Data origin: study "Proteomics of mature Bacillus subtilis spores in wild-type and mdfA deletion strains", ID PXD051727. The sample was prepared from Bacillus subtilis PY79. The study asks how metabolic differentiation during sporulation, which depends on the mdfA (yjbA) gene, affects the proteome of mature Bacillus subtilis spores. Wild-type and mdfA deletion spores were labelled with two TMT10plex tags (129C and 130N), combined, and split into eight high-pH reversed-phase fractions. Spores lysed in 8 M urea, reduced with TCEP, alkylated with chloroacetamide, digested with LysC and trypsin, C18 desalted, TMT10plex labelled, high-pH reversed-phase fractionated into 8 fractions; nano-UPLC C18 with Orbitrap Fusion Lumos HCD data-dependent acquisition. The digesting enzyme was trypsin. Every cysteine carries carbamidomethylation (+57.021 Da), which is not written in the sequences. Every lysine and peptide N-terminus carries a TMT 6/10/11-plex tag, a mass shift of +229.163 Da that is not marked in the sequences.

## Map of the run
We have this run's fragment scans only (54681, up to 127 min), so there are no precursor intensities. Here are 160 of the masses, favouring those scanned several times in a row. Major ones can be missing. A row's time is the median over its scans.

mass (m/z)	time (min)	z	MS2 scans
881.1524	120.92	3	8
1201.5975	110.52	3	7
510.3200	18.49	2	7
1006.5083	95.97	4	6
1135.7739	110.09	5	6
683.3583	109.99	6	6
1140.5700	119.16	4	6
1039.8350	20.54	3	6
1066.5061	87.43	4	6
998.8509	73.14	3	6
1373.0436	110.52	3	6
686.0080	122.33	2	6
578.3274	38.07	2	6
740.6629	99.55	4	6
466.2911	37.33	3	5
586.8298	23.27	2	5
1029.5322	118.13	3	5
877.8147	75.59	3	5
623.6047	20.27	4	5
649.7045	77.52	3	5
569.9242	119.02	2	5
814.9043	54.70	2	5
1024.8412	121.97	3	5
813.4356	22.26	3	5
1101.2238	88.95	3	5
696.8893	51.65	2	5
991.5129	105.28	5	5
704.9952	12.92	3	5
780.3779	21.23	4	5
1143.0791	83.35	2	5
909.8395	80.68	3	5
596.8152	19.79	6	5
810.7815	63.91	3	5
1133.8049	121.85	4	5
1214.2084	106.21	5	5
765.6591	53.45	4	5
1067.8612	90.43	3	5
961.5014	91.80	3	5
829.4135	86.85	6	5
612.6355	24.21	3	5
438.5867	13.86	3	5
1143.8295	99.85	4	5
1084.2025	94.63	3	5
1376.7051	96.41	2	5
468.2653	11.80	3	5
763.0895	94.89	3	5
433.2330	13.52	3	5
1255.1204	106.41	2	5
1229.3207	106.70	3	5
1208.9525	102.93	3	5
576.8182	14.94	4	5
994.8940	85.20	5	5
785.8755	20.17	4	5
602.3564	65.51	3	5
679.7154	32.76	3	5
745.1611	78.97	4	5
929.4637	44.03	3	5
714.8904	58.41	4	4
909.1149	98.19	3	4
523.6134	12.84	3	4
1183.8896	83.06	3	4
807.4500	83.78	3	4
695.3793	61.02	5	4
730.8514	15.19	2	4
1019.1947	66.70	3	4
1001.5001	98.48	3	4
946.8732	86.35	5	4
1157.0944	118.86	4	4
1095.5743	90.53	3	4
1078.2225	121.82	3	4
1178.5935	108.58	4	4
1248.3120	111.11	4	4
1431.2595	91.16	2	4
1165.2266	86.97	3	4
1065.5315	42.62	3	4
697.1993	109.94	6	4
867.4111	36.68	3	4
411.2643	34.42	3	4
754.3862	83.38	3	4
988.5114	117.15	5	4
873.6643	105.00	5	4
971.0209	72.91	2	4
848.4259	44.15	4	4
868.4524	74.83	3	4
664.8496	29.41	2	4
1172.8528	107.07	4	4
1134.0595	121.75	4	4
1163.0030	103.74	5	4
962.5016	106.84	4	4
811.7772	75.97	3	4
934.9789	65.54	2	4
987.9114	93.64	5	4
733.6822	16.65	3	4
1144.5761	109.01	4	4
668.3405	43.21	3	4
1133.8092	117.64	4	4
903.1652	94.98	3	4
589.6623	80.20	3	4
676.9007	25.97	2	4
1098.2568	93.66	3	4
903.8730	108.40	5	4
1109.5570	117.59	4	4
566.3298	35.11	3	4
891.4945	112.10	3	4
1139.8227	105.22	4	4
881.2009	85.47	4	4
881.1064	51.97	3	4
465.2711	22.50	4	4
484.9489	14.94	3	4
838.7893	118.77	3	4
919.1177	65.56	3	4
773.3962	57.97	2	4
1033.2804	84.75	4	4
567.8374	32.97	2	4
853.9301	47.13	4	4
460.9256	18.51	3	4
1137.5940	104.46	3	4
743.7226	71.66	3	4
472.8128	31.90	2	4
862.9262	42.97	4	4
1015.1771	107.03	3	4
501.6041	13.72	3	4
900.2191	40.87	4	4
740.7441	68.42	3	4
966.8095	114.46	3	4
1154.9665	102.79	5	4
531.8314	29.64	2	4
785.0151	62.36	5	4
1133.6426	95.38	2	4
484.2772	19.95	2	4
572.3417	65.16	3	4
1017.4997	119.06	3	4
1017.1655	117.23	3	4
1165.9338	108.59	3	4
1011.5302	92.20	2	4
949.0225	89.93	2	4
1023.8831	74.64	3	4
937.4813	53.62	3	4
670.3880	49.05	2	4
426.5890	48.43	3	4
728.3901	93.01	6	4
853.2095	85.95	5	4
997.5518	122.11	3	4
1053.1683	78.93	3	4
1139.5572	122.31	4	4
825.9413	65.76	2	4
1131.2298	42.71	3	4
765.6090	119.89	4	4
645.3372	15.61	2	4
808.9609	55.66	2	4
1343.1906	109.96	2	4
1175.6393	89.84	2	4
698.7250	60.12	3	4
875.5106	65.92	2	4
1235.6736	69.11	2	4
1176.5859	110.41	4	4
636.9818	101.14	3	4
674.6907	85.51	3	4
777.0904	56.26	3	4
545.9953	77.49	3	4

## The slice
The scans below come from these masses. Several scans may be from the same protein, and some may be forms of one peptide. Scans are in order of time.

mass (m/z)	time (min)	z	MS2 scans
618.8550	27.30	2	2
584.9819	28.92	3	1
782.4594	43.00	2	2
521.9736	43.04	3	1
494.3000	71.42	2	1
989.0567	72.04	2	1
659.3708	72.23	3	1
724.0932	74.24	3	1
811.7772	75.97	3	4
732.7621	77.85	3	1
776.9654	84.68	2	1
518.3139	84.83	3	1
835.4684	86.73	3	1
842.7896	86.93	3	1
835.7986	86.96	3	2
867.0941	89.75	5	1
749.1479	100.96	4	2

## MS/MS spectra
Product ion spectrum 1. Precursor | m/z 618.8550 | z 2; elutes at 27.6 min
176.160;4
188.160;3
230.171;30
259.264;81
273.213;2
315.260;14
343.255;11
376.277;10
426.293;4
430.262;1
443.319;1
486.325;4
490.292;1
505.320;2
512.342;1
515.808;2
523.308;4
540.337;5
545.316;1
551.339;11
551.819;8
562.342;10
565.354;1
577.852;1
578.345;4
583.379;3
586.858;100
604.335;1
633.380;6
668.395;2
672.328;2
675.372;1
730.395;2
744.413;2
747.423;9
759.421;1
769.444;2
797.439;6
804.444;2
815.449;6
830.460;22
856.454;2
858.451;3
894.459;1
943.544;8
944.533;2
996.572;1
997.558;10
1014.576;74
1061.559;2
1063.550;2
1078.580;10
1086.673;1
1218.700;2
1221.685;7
Best hit: LM[Oxidation]NAGEK (probable)
Marked peaks: tag ion at 230.171; a1 at 315.260; b1 at 343.255; y1 at 376.277; b2-CH4SO at 426.293; b2 at 490.292; y2 at 505.320; b3-CH4SO at 540.337; y3-NH3 at 545.316; y3 at 562.342; parent-CH4SO++ at 586.858; b3 at 604.335; y4 at 633.380; b5-CH4SO at 668.395; b4 at 675.372; y5-NH3 at 730.395; y5 at 747.423; b6-CH4SO at 797.439; y6-CH4SO at 830.460; y6 at 894.459

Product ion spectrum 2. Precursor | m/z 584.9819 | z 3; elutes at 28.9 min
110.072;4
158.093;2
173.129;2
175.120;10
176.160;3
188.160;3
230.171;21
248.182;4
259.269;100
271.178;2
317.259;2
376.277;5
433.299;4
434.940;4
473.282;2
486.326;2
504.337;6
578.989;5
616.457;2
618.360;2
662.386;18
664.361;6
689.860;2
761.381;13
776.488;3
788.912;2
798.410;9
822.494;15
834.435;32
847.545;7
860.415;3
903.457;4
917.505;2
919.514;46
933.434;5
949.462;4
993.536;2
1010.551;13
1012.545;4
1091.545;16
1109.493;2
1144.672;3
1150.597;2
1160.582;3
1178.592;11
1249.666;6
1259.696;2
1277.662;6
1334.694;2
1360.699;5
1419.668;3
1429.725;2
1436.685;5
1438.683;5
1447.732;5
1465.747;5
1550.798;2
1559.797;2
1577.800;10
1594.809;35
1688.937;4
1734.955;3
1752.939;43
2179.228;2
Best hit: GKCN[Deamidated]GDSVTSIR (secure)
Marked peaks: y1-NH3 at 158.093; y1 at 175.120; tag ion at 230.171; y2-NH3 at 271.178; a2 at 616.457; y6 at 662.386; b9++ at 689.860; a3 at 776.488; y8 at 834.435; b4 at 919.514; y9 at 949.462; y10 at 1109.493; a7 at 1150.597; b7-H2O at 1160.582; b7 at 1178.592; a8 at 1249.666; b8 at 1277.662; b9-H2O at 1360.699; b10-H2O at 1447.732; b10 at 1465.747; parent at 1752.939

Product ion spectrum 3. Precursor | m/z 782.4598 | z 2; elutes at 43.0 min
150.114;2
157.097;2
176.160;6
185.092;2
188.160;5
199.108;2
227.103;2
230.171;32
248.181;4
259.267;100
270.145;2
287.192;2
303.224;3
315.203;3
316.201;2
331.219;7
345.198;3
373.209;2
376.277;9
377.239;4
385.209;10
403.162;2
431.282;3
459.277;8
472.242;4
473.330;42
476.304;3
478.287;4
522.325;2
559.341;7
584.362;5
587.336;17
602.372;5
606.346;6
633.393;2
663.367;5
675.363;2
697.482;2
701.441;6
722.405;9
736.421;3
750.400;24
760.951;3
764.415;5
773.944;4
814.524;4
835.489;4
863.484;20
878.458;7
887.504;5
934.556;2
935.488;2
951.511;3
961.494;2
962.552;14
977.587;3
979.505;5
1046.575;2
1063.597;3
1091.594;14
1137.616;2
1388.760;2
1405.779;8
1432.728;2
Best hit: TQQYIVEPK (secure)
Marked peaks: internal-EP-CO at 199.108; internal-EP at 227.103; tag ion at 230.171; a1 at 303.224; b1 at 331.219; y1 at 376.277; a2 at 431.282; b2 at 459.277; y2 at 473.330; a3 at 559.341; y3-H2O at 584.362; b3 at 587.336; y3 at 602.372; y4 at 701.441; a4 at 722.405; b4 at 750.400; parent-NH3++ at 773.944; y5 at 814.524; a5 at 835.489; b5 at 863.484; a6 at 934.556; b6 at 962.552; y6 at 977.587; a7 at 1063.597; b7 at 1091.594

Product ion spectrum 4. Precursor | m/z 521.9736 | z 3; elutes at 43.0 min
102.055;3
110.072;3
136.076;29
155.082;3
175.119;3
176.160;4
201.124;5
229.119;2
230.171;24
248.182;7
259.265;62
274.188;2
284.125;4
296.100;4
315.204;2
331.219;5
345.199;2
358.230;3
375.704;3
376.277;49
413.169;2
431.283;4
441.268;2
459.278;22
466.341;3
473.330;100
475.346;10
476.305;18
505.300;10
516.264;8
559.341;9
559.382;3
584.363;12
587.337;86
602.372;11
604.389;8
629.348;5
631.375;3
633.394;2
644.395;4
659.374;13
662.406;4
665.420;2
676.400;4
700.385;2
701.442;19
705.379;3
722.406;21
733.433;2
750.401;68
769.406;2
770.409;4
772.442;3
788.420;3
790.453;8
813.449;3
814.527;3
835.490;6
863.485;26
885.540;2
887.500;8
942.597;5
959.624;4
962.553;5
Same neutral mass as scan 3, in a different charge state and at about the same time. The peaks in common include scan 3's b4, b5, b6, y1, y2, y3, y4 and y5.
Best hit: TQQYIVEPK (probable)
Marked peaks: Imm-E at 102.055; Imm-Y at 136.076; internal-VE-CO at 201.124; internal-VE at 229.119; tag ion at 230.171; b1 at 331.219; y1 at 376.277; a2 at 431.283; b2-H2O at 441.268; b2 at 459.278; y2 at 473.330; a3 at 559.341; y3-H2O at 584.363; b3 at 587.337; y3 at 602.372; y4 at 701.442; a4 at 722.406; b4 at 750.401; y5 at 814.527; a5 at 835.490; b5 at 863.485; b6 at 962.553

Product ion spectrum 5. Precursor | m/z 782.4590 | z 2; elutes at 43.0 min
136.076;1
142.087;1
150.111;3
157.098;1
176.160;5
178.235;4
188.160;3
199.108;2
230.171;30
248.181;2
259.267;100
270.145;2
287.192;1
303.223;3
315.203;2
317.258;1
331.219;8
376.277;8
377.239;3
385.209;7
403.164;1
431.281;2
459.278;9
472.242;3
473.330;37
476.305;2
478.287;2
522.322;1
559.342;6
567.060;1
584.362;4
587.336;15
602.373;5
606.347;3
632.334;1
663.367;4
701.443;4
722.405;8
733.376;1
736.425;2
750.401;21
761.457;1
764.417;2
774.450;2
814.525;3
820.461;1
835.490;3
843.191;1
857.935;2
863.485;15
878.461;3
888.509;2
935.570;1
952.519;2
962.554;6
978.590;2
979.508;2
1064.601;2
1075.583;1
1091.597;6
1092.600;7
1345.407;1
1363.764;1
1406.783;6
The same precursor as scan 3 and at about the same time. The peaks in common include that scan's b5, b6, b7, y1, y2, y3, y4 and y5.
Best hit: TQQYIVEPK (secure)
Marked peaks: Imm-Y at 136.076; tag ion at 230.171; a1 at 303.223; b1 at 331.219; y1 at 376.277; a2 at 431.281; b2 at 459.278; y2 at 473.330; a3 at 559.342; y3-H2O at 584.362; b3 at 587.336; y3 at 602.373; y4 at 701.443; a4 at 722.405; b4-NH3 at 733.376; b4 at 750.401; y5 at 814.525; a5 at 835.490; b5 at 863.485; b6 at 962.554; b7 at 1091.597; b7 13C at 1092.600

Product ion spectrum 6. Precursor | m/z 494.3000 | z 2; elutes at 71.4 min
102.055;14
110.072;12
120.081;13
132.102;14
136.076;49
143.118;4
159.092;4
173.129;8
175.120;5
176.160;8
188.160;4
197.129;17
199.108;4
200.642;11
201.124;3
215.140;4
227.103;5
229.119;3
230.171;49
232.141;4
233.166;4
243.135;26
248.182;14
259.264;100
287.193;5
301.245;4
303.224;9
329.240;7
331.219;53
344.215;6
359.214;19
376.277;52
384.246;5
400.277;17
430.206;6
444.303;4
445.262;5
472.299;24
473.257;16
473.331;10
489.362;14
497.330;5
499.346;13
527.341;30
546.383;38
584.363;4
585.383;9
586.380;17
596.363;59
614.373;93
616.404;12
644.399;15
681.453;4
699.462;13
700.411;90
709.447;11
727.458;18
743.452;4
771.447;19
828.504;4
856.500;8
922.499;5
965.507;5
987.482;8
Best hit: TPVSLEL (probable)
Marked peaks: Imm-E at 102.055; y1 at 132.102; tag ion at 230.171; y2-H2O at 243.135; a1 at 303.224; b1 at 331.219; a2 at 400.277; a3 at 499.346; b3 at 527.341; a4 at 586.380; b4-H2O at 596.363; b4 at 614.373; a5 at 699.462; b5-H2O at 709.447; b5 at 727.458; a6 at 828.504; b6 at 856.500
Another precursor seems to contribute: ELLDAYGLK, 3+, precursor 493.97. Ions: y1 at 376.277; b2 at 472.299; y2 at 489.362; y3 at 546.383; b3 at 585.383; b4 at 700.411; b5 at 771.447

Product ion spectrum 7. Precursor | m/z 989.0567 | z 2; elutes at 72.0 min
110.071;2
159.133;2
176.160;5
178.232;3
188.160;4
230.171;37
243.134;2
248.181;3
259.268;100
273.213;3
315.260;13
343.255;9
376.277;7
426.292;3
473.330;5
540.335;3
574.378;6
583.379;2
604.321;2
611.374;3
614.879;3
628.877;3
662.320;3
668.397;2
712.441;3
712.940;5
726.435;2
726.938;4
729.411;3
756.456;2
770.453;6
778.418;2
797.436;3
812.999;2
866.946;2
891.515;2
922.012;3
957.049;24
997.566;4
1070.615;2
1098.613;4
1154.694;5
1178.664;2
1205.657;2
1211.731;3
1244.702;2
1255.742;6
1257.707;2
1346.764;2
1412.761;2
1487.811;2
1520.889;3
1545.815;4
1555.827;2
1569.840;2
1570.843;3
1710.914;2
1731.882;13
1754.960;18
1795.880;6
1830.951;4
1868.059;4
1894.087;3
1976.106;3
Best hit: no confident match

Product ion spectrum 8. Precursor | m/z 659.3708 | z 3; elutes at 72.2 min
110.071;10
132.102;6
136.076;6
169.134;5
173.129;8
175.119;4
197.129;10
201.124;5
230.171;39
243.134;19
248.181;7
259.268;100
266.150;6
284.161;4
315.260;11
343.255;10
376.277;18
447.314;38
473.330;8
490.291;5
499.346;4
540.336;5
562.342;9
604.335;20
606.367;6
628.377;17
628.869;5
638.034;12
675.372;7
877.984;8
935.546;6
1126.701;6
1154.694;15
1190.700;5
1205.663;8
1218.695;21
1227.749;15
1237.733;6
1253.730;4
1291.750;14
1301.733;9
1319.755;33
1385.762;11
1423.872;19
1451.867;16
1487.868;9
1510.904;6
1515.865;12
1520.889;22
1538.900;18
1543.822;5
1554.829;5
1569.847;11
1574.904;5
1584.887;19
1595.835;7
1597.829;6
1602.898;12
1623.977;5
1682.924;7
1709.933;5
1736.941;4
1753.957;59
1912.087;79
Compared with scan 1, the neutral mass is about 739.40 Da heavier. Recurring here: that scan's b1, b2, b3 and b4.
Best hit: LM[Oxidation]NAGEKTPVSLEL (probable)
Marked peaks: y1 at 132.102; tag ion at 230.171; y2-H2O at 243.134; internal-PVS-H2O at 266.150; internal-PVS at 284.161; a1 at 315.260; b1 at 343.255; b2 at 490.291; b3-CH4SO at 540.336; b3 at 604.335; b4 at 675.372; b7-CH4SO at 1154.694; a7 at 1190.700; b7 at 1218.695; a8 at 1291.750; b8 at 1319.755; b10-CH4SO at 1451.867; a10 at 1487.868; b10 at 1515.865; b11-CH4SO at 1538.900; a11 at 1574.904; b11-H2O at 1584.887; b11 at 1602.898

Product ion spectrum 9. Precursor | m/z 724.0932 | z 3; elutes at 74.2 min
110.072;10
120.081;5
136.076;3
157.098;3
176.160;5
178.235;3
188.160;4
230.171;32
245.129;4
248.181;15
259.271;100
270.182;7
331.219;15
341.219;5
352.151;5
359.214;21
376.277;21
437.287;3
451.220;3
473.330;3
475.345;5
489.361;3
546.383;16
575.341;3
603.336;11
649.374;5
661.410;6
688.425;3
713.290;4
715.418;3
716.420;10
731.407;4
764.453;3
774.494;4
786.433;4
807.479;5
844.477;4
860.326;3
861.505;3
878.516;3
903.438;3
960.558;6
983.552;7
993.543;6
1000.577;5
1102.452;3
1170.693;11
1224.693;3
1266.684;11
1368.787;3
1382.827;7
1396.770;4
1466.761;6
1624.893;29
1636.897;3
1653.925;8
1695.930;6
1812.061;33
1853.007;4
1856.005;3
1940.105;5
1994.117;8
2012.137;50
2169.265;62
Best hit: EPFLQRPLGELDAVK (secure)
Marked peaks: Imm-F at 120.081; tag ion at 230.171; a1 at 331.219; b1 at 359.214; y1 at 376.277; y2 at 475.345; y3 at 546.383; a3 at 575.341; b3 at 603.336; y4 at 661.410; a4 at 688.425; b4 at 716.420; y5 at 774.494; b5 at 844.477; y7 at 960.558; b6-NH3 at 983.552; b6 at 1000.577; y9 at 1170.693; a10 at 1368.787; b10 at 1396.770; b12 at 1624.893; b13 at 1695.930; y14 at 1812.061

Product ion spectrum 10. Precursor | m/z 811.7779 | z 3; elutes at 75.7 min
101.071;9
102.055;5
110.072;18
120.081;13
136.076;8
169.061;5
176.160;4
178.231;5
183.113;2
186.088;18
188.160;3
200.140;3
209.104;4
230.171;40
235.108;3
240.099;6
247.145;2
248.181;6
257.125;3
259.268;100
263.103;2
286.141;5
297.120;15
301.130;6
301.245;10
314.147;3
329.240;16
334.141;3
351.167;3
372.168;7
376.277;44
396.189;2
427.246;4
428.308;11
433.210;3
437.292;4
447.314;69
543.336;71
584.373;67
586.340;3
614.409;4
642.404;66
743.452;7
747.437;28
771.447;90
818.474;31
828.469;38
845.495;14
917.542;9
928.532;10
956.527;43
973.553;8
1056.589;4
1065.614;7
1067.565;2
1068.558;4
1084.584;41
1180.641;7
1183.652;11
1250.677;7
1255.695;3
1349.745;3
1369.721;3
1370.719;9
Best hit: VVDVEGQQVADFVAYHAK (secure)
Marked peaks: Imm-Q at 101.071; Imm-E at 102.055; Imm-H at 110.072; Imm-F at 120.081; Imm-Y at 136.076; internal-GQ at 186.088; internal-HA at 209.104; tag ion at 230.171; internal-AY at 235.108; internal-FV at 247.145; internal-QQ at 257.125; internal-DF at 263.103; internal-VEG at 286.141; internal-YH at 301.130; a1 at 301.245; internal-GQQ at 314.147; b1 at 329.240; internal-ADF at 334.141; internal-AYH at 372.168; y1 at 376.277; b2 at 428.308; internal-VADF at 433.210; y2 at 447.314; b3 at 543.336; y3 at 584.373; a4 at 614.409; b4 at 642.404; a5 at 743.452; y4 at 747.437; b5 at 771.447; y5 at 818.474; b6 at 828.469; y6 at 917.542; a7 at 928.532; b7 at 956.527; a8 at 1056.589; b8-NH3 at 1067.565; b8 at 1084.584; b9 at 1183.652; y9 at 1250.677; y10 at 1349.745; b11 at 1369.721

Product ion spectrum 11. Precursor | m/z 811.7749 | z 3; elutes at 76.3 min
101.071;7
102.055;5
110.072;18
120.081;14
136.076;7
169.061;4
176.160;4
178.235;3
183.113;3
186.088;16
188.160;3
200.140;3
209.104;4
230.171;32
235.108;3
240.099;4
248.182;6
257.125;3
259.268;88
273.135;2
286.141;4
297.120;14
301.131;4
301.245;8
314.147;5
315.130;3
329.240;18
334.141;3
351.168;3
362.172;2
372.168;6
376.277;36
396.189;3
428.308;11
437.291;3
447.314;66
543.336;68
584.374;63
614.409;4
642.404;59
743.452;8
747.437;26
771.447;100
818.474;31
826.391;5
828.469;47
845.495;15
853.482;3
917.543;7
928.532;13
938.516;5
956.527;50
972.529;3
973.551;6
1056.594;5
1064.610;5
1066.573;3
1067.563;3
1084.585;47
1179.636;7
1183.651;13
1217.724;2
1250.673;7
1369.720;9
Same precursor as scan 10. Shared peaks include that scan's b11, y1, y2, y3, y4, y5, y6 and y9.
Best hit: VVDVEGQQVADFVAYHAK (secure)
Marked peaks: Imm-Q at 101.071; Imm-E at 102.055; Imm-H at 110.072; Imm-F at 120.081; Imm-Y at 136.076; internal-GQ at 186.088; internal-HA at 209.104; tag ion at 230.171; internal-AY at 235.108; internal-QQ at 257.125; internal-YH-CO at 273.135; internal-VEG at 286.141; internal-EGQ-H2O at 297.120; internal-YH at 301.131; a1 at 301.245; internal-GQQ at 314.147; internal-EGQ at 315.130; b1 at 329.240; internal-ADF at 334.141; internal-DFV at 362.172; internal-AYH at 372.168; y1 at 376.277; b2 at 428.308; y2 at 447.314; b3 at 543.336; y3 at 584.374; a4 at 614.409; b4 at 642.404; a5 at 743.452; y4 at 747.437; b5 at 771.447; y5 at 818.474; b6 at 828.469; y6 at 917.543; a7 at 928.532; b7-H2O at 938.516; b7 at 956.527; a8 at 1056.594; y7 at 1064.610; b8-H2O at 1066.573; b8-NH3 at 1067.563; b8 at 1084.585; y8 at 1179.636; b9 at 1183.651; y9 at 1250.673; b11 at 1369.720

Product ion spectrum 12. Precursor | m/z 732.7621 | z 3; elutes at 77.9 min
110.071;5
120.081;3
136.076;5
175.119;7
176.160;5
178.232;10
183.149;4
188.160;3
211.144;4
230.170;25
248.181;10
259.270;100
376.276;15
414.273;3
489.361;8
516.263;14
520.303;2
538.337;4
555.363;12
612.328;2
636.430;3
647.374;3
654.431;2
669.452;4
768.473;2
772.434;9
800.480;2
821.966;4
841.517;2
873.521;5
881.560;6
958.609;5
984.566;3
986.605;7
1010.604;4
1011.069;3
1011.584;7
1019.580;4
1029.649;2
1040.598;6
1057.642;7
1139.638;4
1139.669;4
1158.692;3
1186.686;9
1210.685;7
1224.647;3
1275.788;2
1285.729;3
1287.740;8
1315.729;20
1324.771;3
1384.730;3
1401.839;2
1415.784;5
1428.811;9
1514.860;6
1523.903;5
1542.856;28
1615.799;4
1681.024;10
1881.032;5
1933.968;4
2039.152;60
Best hit: GGGDKLAEELNVPLLGR (secure)
Marked peaks: y1 at 175.119; tag ion at 230.170; b4 at 516.263; y5-NH3 at 538.337; y5 at 555.363; y6 at 654.431; y7 at 768.473; b5 at 873.521; y8 at 881.560; a6 at 958.609; b6 at 986.605; y9 at 1010.604; b16++ at 1011.584; a7 at 1029.649; b7 at 1057.642; y10 at 1139.638; a8 at 1158.692; b8 at 1186.686; y11 at 1210.685; a9 at 1287.740; b9 at 1315.729; b10 at 1428.811; a11 at 1514.860; b11 at 1542.856; y13 at 1681.024

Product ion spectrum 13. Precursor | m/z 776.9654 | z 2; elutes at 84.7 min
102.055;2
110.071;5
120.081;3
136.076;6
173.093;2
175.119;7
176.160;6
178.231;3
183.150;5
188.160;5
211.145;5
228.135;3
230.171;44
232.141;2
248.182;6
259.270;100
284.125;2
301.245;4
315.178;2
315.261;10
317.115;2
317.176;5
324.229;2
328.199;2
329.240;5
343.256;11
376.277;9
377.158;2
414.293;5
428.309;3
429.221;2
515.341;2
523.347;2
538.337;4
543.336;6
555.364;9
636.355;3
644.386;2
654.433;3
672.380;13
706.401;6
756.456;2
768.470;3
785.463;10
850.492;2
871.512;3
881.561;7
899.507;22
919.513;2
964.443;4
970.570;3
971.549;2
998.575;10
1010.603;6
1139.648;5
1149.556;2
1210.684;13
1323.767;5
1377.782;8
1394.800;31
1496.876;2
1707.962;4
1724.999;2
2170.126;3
Against scan 12, this peptide measures about 643.35 Da lighter. Shared peaks include scan 12's y1, y5, y6, y7, y8, y9, y10 and y11. Shifted by that mass: that scan's b6 to 343.256 (b1 here), b7 to 414.293 (b2 here), b8 to 543.336 (b3 here), b9 to 672.380 (b4 here), b10 to 785.463 (b5 here).
Best hit: LAEELNVPLLGR (secure)
Marked peaks: Imm-E at 102.055; y1 at 175.119; tag ion at 230.171; y2 at 232.141; a1 at 315.261; internal-PLL at 324.229; y3-NH3 at 328.199; b1 at 343.256; b2 at 414.293; a3 at 515.341; y5-NH3 at 538.337; b3 at 543.336; y5 at 555.364; a4 at 644.386; y6 at 654.433; b4 at 672.380; y7 at 768.470; b5 at 785.463; a6 at 871.512; y8 at 881.561; b6 at 899.507; b7 at 998.575; y9 at 1010.603; y10 at 1139.648; y11 at 1210.684

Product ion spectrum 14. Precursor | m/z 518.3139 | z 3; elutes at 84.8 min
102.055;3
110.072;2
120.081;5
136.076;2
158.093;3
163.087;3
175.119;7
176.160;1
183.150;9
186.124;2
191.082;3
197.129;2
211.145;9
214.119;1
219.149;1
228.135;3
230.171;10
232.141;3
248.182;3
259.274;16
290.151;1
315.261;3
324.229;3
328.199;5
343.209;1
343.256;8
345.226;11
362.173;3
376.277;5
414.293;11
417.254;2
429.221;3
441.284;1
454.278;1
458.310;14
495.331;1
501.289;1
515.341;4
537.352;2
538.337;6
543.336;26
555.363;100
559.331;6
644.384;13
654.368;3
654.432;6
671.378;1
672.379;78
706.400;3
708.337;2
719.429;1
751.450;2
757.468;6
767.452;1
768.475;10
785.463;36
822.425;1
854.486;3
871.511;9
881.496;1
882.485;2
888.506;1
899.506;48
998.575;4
Same neutral mass as scan 13, at another charge and at about the same time. Shared peaks include scan 13's b5, b6, b7, y1, y2, y5, y6 and y7.
Best hit: LAEELNVPLLGR (secure)
Marked peaks: Imm-E at 102.055; y1-NH3 at 158.093; y1 at 175.119; internal-PL-CO at 183.150; internal-NV-CO at 186.124; internal-VP at 197.129; internal-PL at 211.145; internal-NV at 214.119; internal-LN at 228.135; tag ion at 230.171; y2 at 232.141; a1 at 315.261; internal-PLL at 324.229; y3-NH3 at 328.199; b1 at 343.256; y3 at 345.226; b2 at 414.293; y8++ at 441.284; y4 at 458.310; a3 at 515.341; y5-NH3 at 538.337; b3 at 543.336; y5 at 555.363; a4 at 644.384; b4-H2O at 654.368; y6 at 654.432; b4 at 672.379; y7-NH3 at 751.450; a5 at 757.468; b5-H2O at 767.452; y7 at 768.475; b5 at 785.463; a6 at 871.511; b6-H2O at 881.496; b6-NH3 at 882.485; b6 at 899.506; b7 at 998.575

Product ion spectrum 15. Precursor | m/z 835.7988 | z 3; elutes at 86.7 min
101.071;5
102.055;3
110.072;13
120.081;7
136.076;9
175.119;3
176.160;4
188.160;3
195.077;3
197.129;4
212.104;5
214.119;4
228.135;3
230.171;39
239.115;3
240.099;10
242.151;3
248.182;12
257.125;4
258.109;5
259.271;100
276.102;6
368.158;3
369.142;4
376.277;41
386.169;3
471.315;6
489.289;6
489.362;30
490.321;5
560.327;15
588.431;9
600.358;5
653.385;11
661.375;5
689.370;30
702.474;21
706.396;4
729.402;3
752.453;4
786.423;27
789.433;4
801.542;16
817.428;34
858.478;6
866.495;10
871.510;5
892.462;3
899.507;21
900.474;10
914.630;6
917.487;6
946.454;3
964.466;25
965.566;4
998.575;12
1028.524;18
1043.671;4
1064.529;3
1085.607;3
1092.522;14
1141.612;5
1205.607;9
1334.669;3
Best hit: TGTAEQM[Oxidation]QIQQEIVNVLK isolated at M+1 (probable)
Marked peaks: Imm-Q at 101.071; Imm-E at 102.055; internal-VN at 214.119; tag ion at 230.171; internal-EQ-H2O at 240.099; internal-QI at 242.151; internal-QQ at 257.125; internal-EQ at 258.109; internal-QM[Oxidation] at 276.102; internal-QQE-H2O at 368.158; y1 at 376.277; internal-QQE at 386.169; b3 at 489.289; y2 at 489.362; b4 at 560.327; y3 at 588.431; a5 at 661.375; b5 at 689.370; y4 at 702.474; a6 at 789.433; y5 at 801.542; b6 at 817.428; y13-H2O++ at 899.507; y6 at 914.630; b7-H2O at 946.454; b7 at 964.466; b8-CH4SO at 1028.524; y7 at 1043.671; a8 at 1064.529; b8 at 1092.522; b9-CH4SO at 1141.612; b9 at 1205.607

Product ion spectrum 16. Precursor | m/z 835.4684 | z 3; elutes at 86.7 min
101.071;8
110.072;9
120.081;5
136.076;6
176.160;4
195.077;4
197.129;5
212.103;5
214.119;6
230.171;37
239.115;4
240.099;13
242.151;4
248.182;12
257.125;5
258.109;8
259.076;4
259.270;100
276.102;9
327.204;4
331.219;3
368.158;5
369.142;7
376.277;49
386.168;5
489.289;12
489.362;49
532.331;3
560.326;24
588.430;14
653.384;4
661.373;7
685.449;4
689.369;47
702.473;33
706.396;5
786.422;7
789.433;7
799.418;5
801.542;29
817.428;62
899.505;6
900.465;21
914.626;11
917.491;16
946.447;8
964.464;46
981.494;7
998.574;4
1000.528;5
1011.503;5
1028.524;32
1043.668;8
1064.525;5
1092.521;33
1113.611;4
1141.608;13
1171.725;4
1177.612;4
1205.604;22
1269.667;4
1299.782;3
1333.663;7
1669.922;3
Best hit: TGTAEQM[Oxidation]QIQQEIVNVLK (secure)
Marked peaks: Imm-Q at 101.071; internal-VN at 214.119; tag ion at 230.171; internal-EQ-H2O at 240.099; internal-QI at 242.151; internal-QQ at 257.125; internal-EQ at 258.109; internal-QM[Oxidation] at 276.102; internal-IVN at 327.204; b1 at 331.219; internal-QQE-H2O at 368.158; y1 at 376.277; internal-QQE at 386.168; b3 at 489.289; y2 at 489.362; a4 at 532.331; b4 at 560.326; y3 at 588.430; a5 at 661.373; y4-NH3 at 685.449; b5 at 689.369; y4 at 702.473; a6 at 789.433; b6-H2O at 799.418; y5 at 801.542; b6 at 817.428; y13-H2O++ at 899.505; b7-CH4SO at 900.465; y6 at 914.626; b7-H2O at 946.447; b7 at 964.464; b8-CH4SO at 1028.524; y7 at 1043.668; a8 at 1064.525; b8 at 1092.521; b9-CH4SO at 1141.608; y8 at 1171.725; a9 at 1177.612; b9 at 1205.604; b10-CH4SO at 1269.667; y9 at 1299.782; b10 at 1333.663

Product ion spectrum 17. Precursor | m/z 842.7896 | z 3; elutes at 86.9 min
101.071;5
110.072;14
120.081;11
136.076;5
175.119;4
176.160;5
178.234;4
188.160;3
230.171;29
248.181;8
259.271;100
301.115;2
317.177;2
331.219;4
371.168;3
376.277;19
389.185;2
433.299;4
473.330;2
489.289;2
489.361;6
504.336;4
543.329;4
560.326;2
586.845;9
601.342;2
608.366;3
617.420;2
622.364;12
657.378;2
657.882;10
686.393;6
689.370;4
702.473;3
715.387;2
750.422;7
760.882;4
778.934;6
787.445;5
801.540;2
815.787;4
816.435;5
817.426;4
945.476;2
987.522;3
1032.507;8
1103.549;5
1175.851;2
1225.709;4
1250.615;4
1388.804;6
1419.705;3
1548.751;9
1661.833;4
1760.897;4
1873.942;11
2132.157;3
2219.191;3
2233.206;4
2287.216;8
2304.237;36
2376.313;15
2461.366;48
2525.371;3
Best hit: TGTAEQM[Oxidation]QIQQEIVNVLK, carrying a sodium ion in place of a proton (+21.982 Da) at an undetermined site (uncertain)
Marked peaks: Imm-Q at 101.071; tag ion at 230.171; b1 at 331.219; y1 at 376.277; b3 at 489.289; y2 at 489.361; b4 at 560.326; b5 at 689.370; y4 at 702.473; y5 at 801.540; b6 at 817.426; b12-CH4SO at 1548.751; b13-CH4SO at 1661.833; b14-CH4SO at 1760.897; y17-CH4SO at 2132.157

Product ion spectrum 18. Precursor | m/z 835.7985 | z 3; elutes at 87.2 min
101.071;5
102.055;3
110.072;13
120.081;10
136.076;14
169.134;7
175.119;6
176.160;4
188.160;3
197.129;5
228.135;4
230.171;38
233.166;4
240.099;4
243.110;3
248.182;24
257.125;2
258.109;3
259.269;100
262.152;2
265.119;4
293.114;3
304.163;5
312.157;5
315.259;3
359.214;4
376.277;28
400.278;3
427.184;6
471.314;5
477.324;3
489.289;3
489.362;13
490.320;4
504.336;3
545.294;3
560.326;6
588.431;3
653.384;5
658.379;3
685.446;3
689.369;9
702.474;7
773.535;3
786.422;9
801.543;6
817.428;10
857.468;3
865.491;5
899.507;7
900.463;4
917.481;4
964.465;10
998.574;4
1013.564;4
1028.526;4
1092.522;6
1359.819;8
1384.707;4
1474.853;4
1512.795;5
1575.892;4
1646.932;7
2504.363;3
Best hit: TGTAEQM[Oxidation]QIQQEIVNVLK isolated at M+1 (secure)
Marked peaks: Imm-Q at 101.071; Imm-E at 102.055; tag ion at 230.171; y1 at 376.277; b3 at 489.289; y2 at 489.362; b4 at 560.326; y3 at 588.431; y4-NH3 at 685.446; b5 at 689.369; y4 at 702.474; y5 at 801.543; b6 at 817.428; y13-H2O++ at 899.507; b7-CH4SO at 900.463; b7 at 964.465; b8-CH4SO at 1028.526; b8 at 1092.522

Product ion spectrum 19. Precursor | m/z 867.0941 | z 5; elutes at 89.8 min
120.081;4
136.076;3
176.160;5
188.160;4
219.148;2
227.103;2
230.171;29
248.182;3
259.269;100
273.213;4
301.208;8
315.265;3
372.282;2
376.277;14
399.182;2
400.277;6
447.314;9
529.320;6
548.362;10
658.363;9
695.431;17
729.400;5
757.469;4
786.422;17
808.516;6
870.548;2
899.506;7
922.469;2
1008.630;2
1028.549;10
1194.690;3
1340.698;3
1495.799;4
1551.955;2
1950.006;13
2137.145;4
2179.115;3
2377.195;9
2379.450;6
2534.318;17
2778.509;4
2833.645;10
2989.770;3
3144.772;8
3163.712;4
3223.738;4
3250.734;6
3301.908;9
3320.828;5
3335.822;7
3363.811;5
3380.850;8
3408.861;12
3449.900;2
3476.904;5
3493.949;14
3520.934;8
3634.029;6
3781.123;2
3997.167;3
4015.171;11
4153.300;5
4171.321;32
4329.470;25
Best hit: unassigned

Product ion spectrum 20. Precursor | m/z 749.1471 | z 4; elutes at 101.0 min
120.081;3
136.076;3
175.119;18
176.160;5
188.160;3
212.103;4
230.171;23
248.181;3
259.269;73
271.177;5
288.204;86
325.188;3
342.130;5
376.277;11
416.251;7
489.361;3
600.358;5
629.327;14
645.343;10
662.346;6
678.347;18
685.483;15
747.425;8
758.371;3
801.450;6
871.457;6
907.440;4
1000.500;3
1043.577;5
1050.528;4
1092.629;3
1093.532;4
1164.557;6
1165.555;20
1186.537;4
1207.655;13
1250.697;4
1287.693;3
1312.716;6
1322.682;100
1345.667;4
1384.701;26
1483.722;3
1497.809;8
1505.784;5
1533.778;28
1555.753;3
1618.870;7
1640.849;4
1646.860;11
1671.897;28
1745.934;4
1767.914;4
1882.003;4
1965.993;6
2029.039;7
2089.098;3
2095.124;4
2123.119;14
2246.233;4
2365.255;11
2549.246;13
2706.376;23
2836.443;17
Best hit: no reliable match

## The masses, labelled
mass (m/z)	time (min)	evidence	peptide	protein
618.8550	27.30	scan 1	LM[Oxidation]NAGEK	ydaG
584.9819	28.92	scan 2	GKCN[Deamidated]GDSVTSIR	ycgI
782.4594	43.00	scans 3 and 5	TQQYIVEPK	ycgI
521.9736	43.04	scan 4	TQQYIVEPK	ycgI
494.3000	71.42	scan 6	TPVSLEL	ydaG
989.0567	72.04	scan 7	not assigned	-
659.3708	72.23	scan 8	LM[Oxidation]NAGEKTPVSLEL	ydaG
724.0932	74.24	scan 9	EPFLQRPLGELDAVK	salA
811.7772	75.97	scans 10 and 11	VVDVEGQQVADFVAYHAK	ycgI
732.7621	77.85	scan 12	GGGDKLAEELNVPLLGR	salA
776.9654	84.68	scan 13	LAEELNVPLLGR	salA
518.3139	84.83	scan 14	LAEELNVPLLGR	salA
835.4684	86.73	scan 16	TGTAEQM[Oxidation]QIQQEIVNVLK	salA
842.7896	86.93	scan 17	TGTAEQM[Oxidation]QIQQEIVNVLK plus a sodium ion in place of a proton (+21.982 Da), site not determined (only a guess)	salA, if the peptide is right
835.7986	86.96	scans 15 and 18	TGTAEQM[Oxidation]QIQQEIVNVLK isolated at M+1	salA
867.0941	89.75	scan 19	not assigned	-
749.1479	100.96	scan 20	not assigned	-

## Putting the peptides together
- Scans 1, 6 and 8: 3 peptides of General stress protein 26 (ydaG, P80238). These scans cover residues 127-140 of its 140 residues.
- Scans 2, 3, 4, 5, 10 and 11: 3 peptides of Uncharacterized protein YcgI (ycgI, O31473). These scans cover residues 2-10, 25-42 and 183-194 of its 198 residues.
- Scans 9, 12, 13, 14, 15, 16 and 18: 4 peptides of Iron-sulfur cluster carrier protein (salA, P50863). These scans cover residues 16-30, 50-67 and 293-309 of its 352 residues. Scan 17 may belong here too.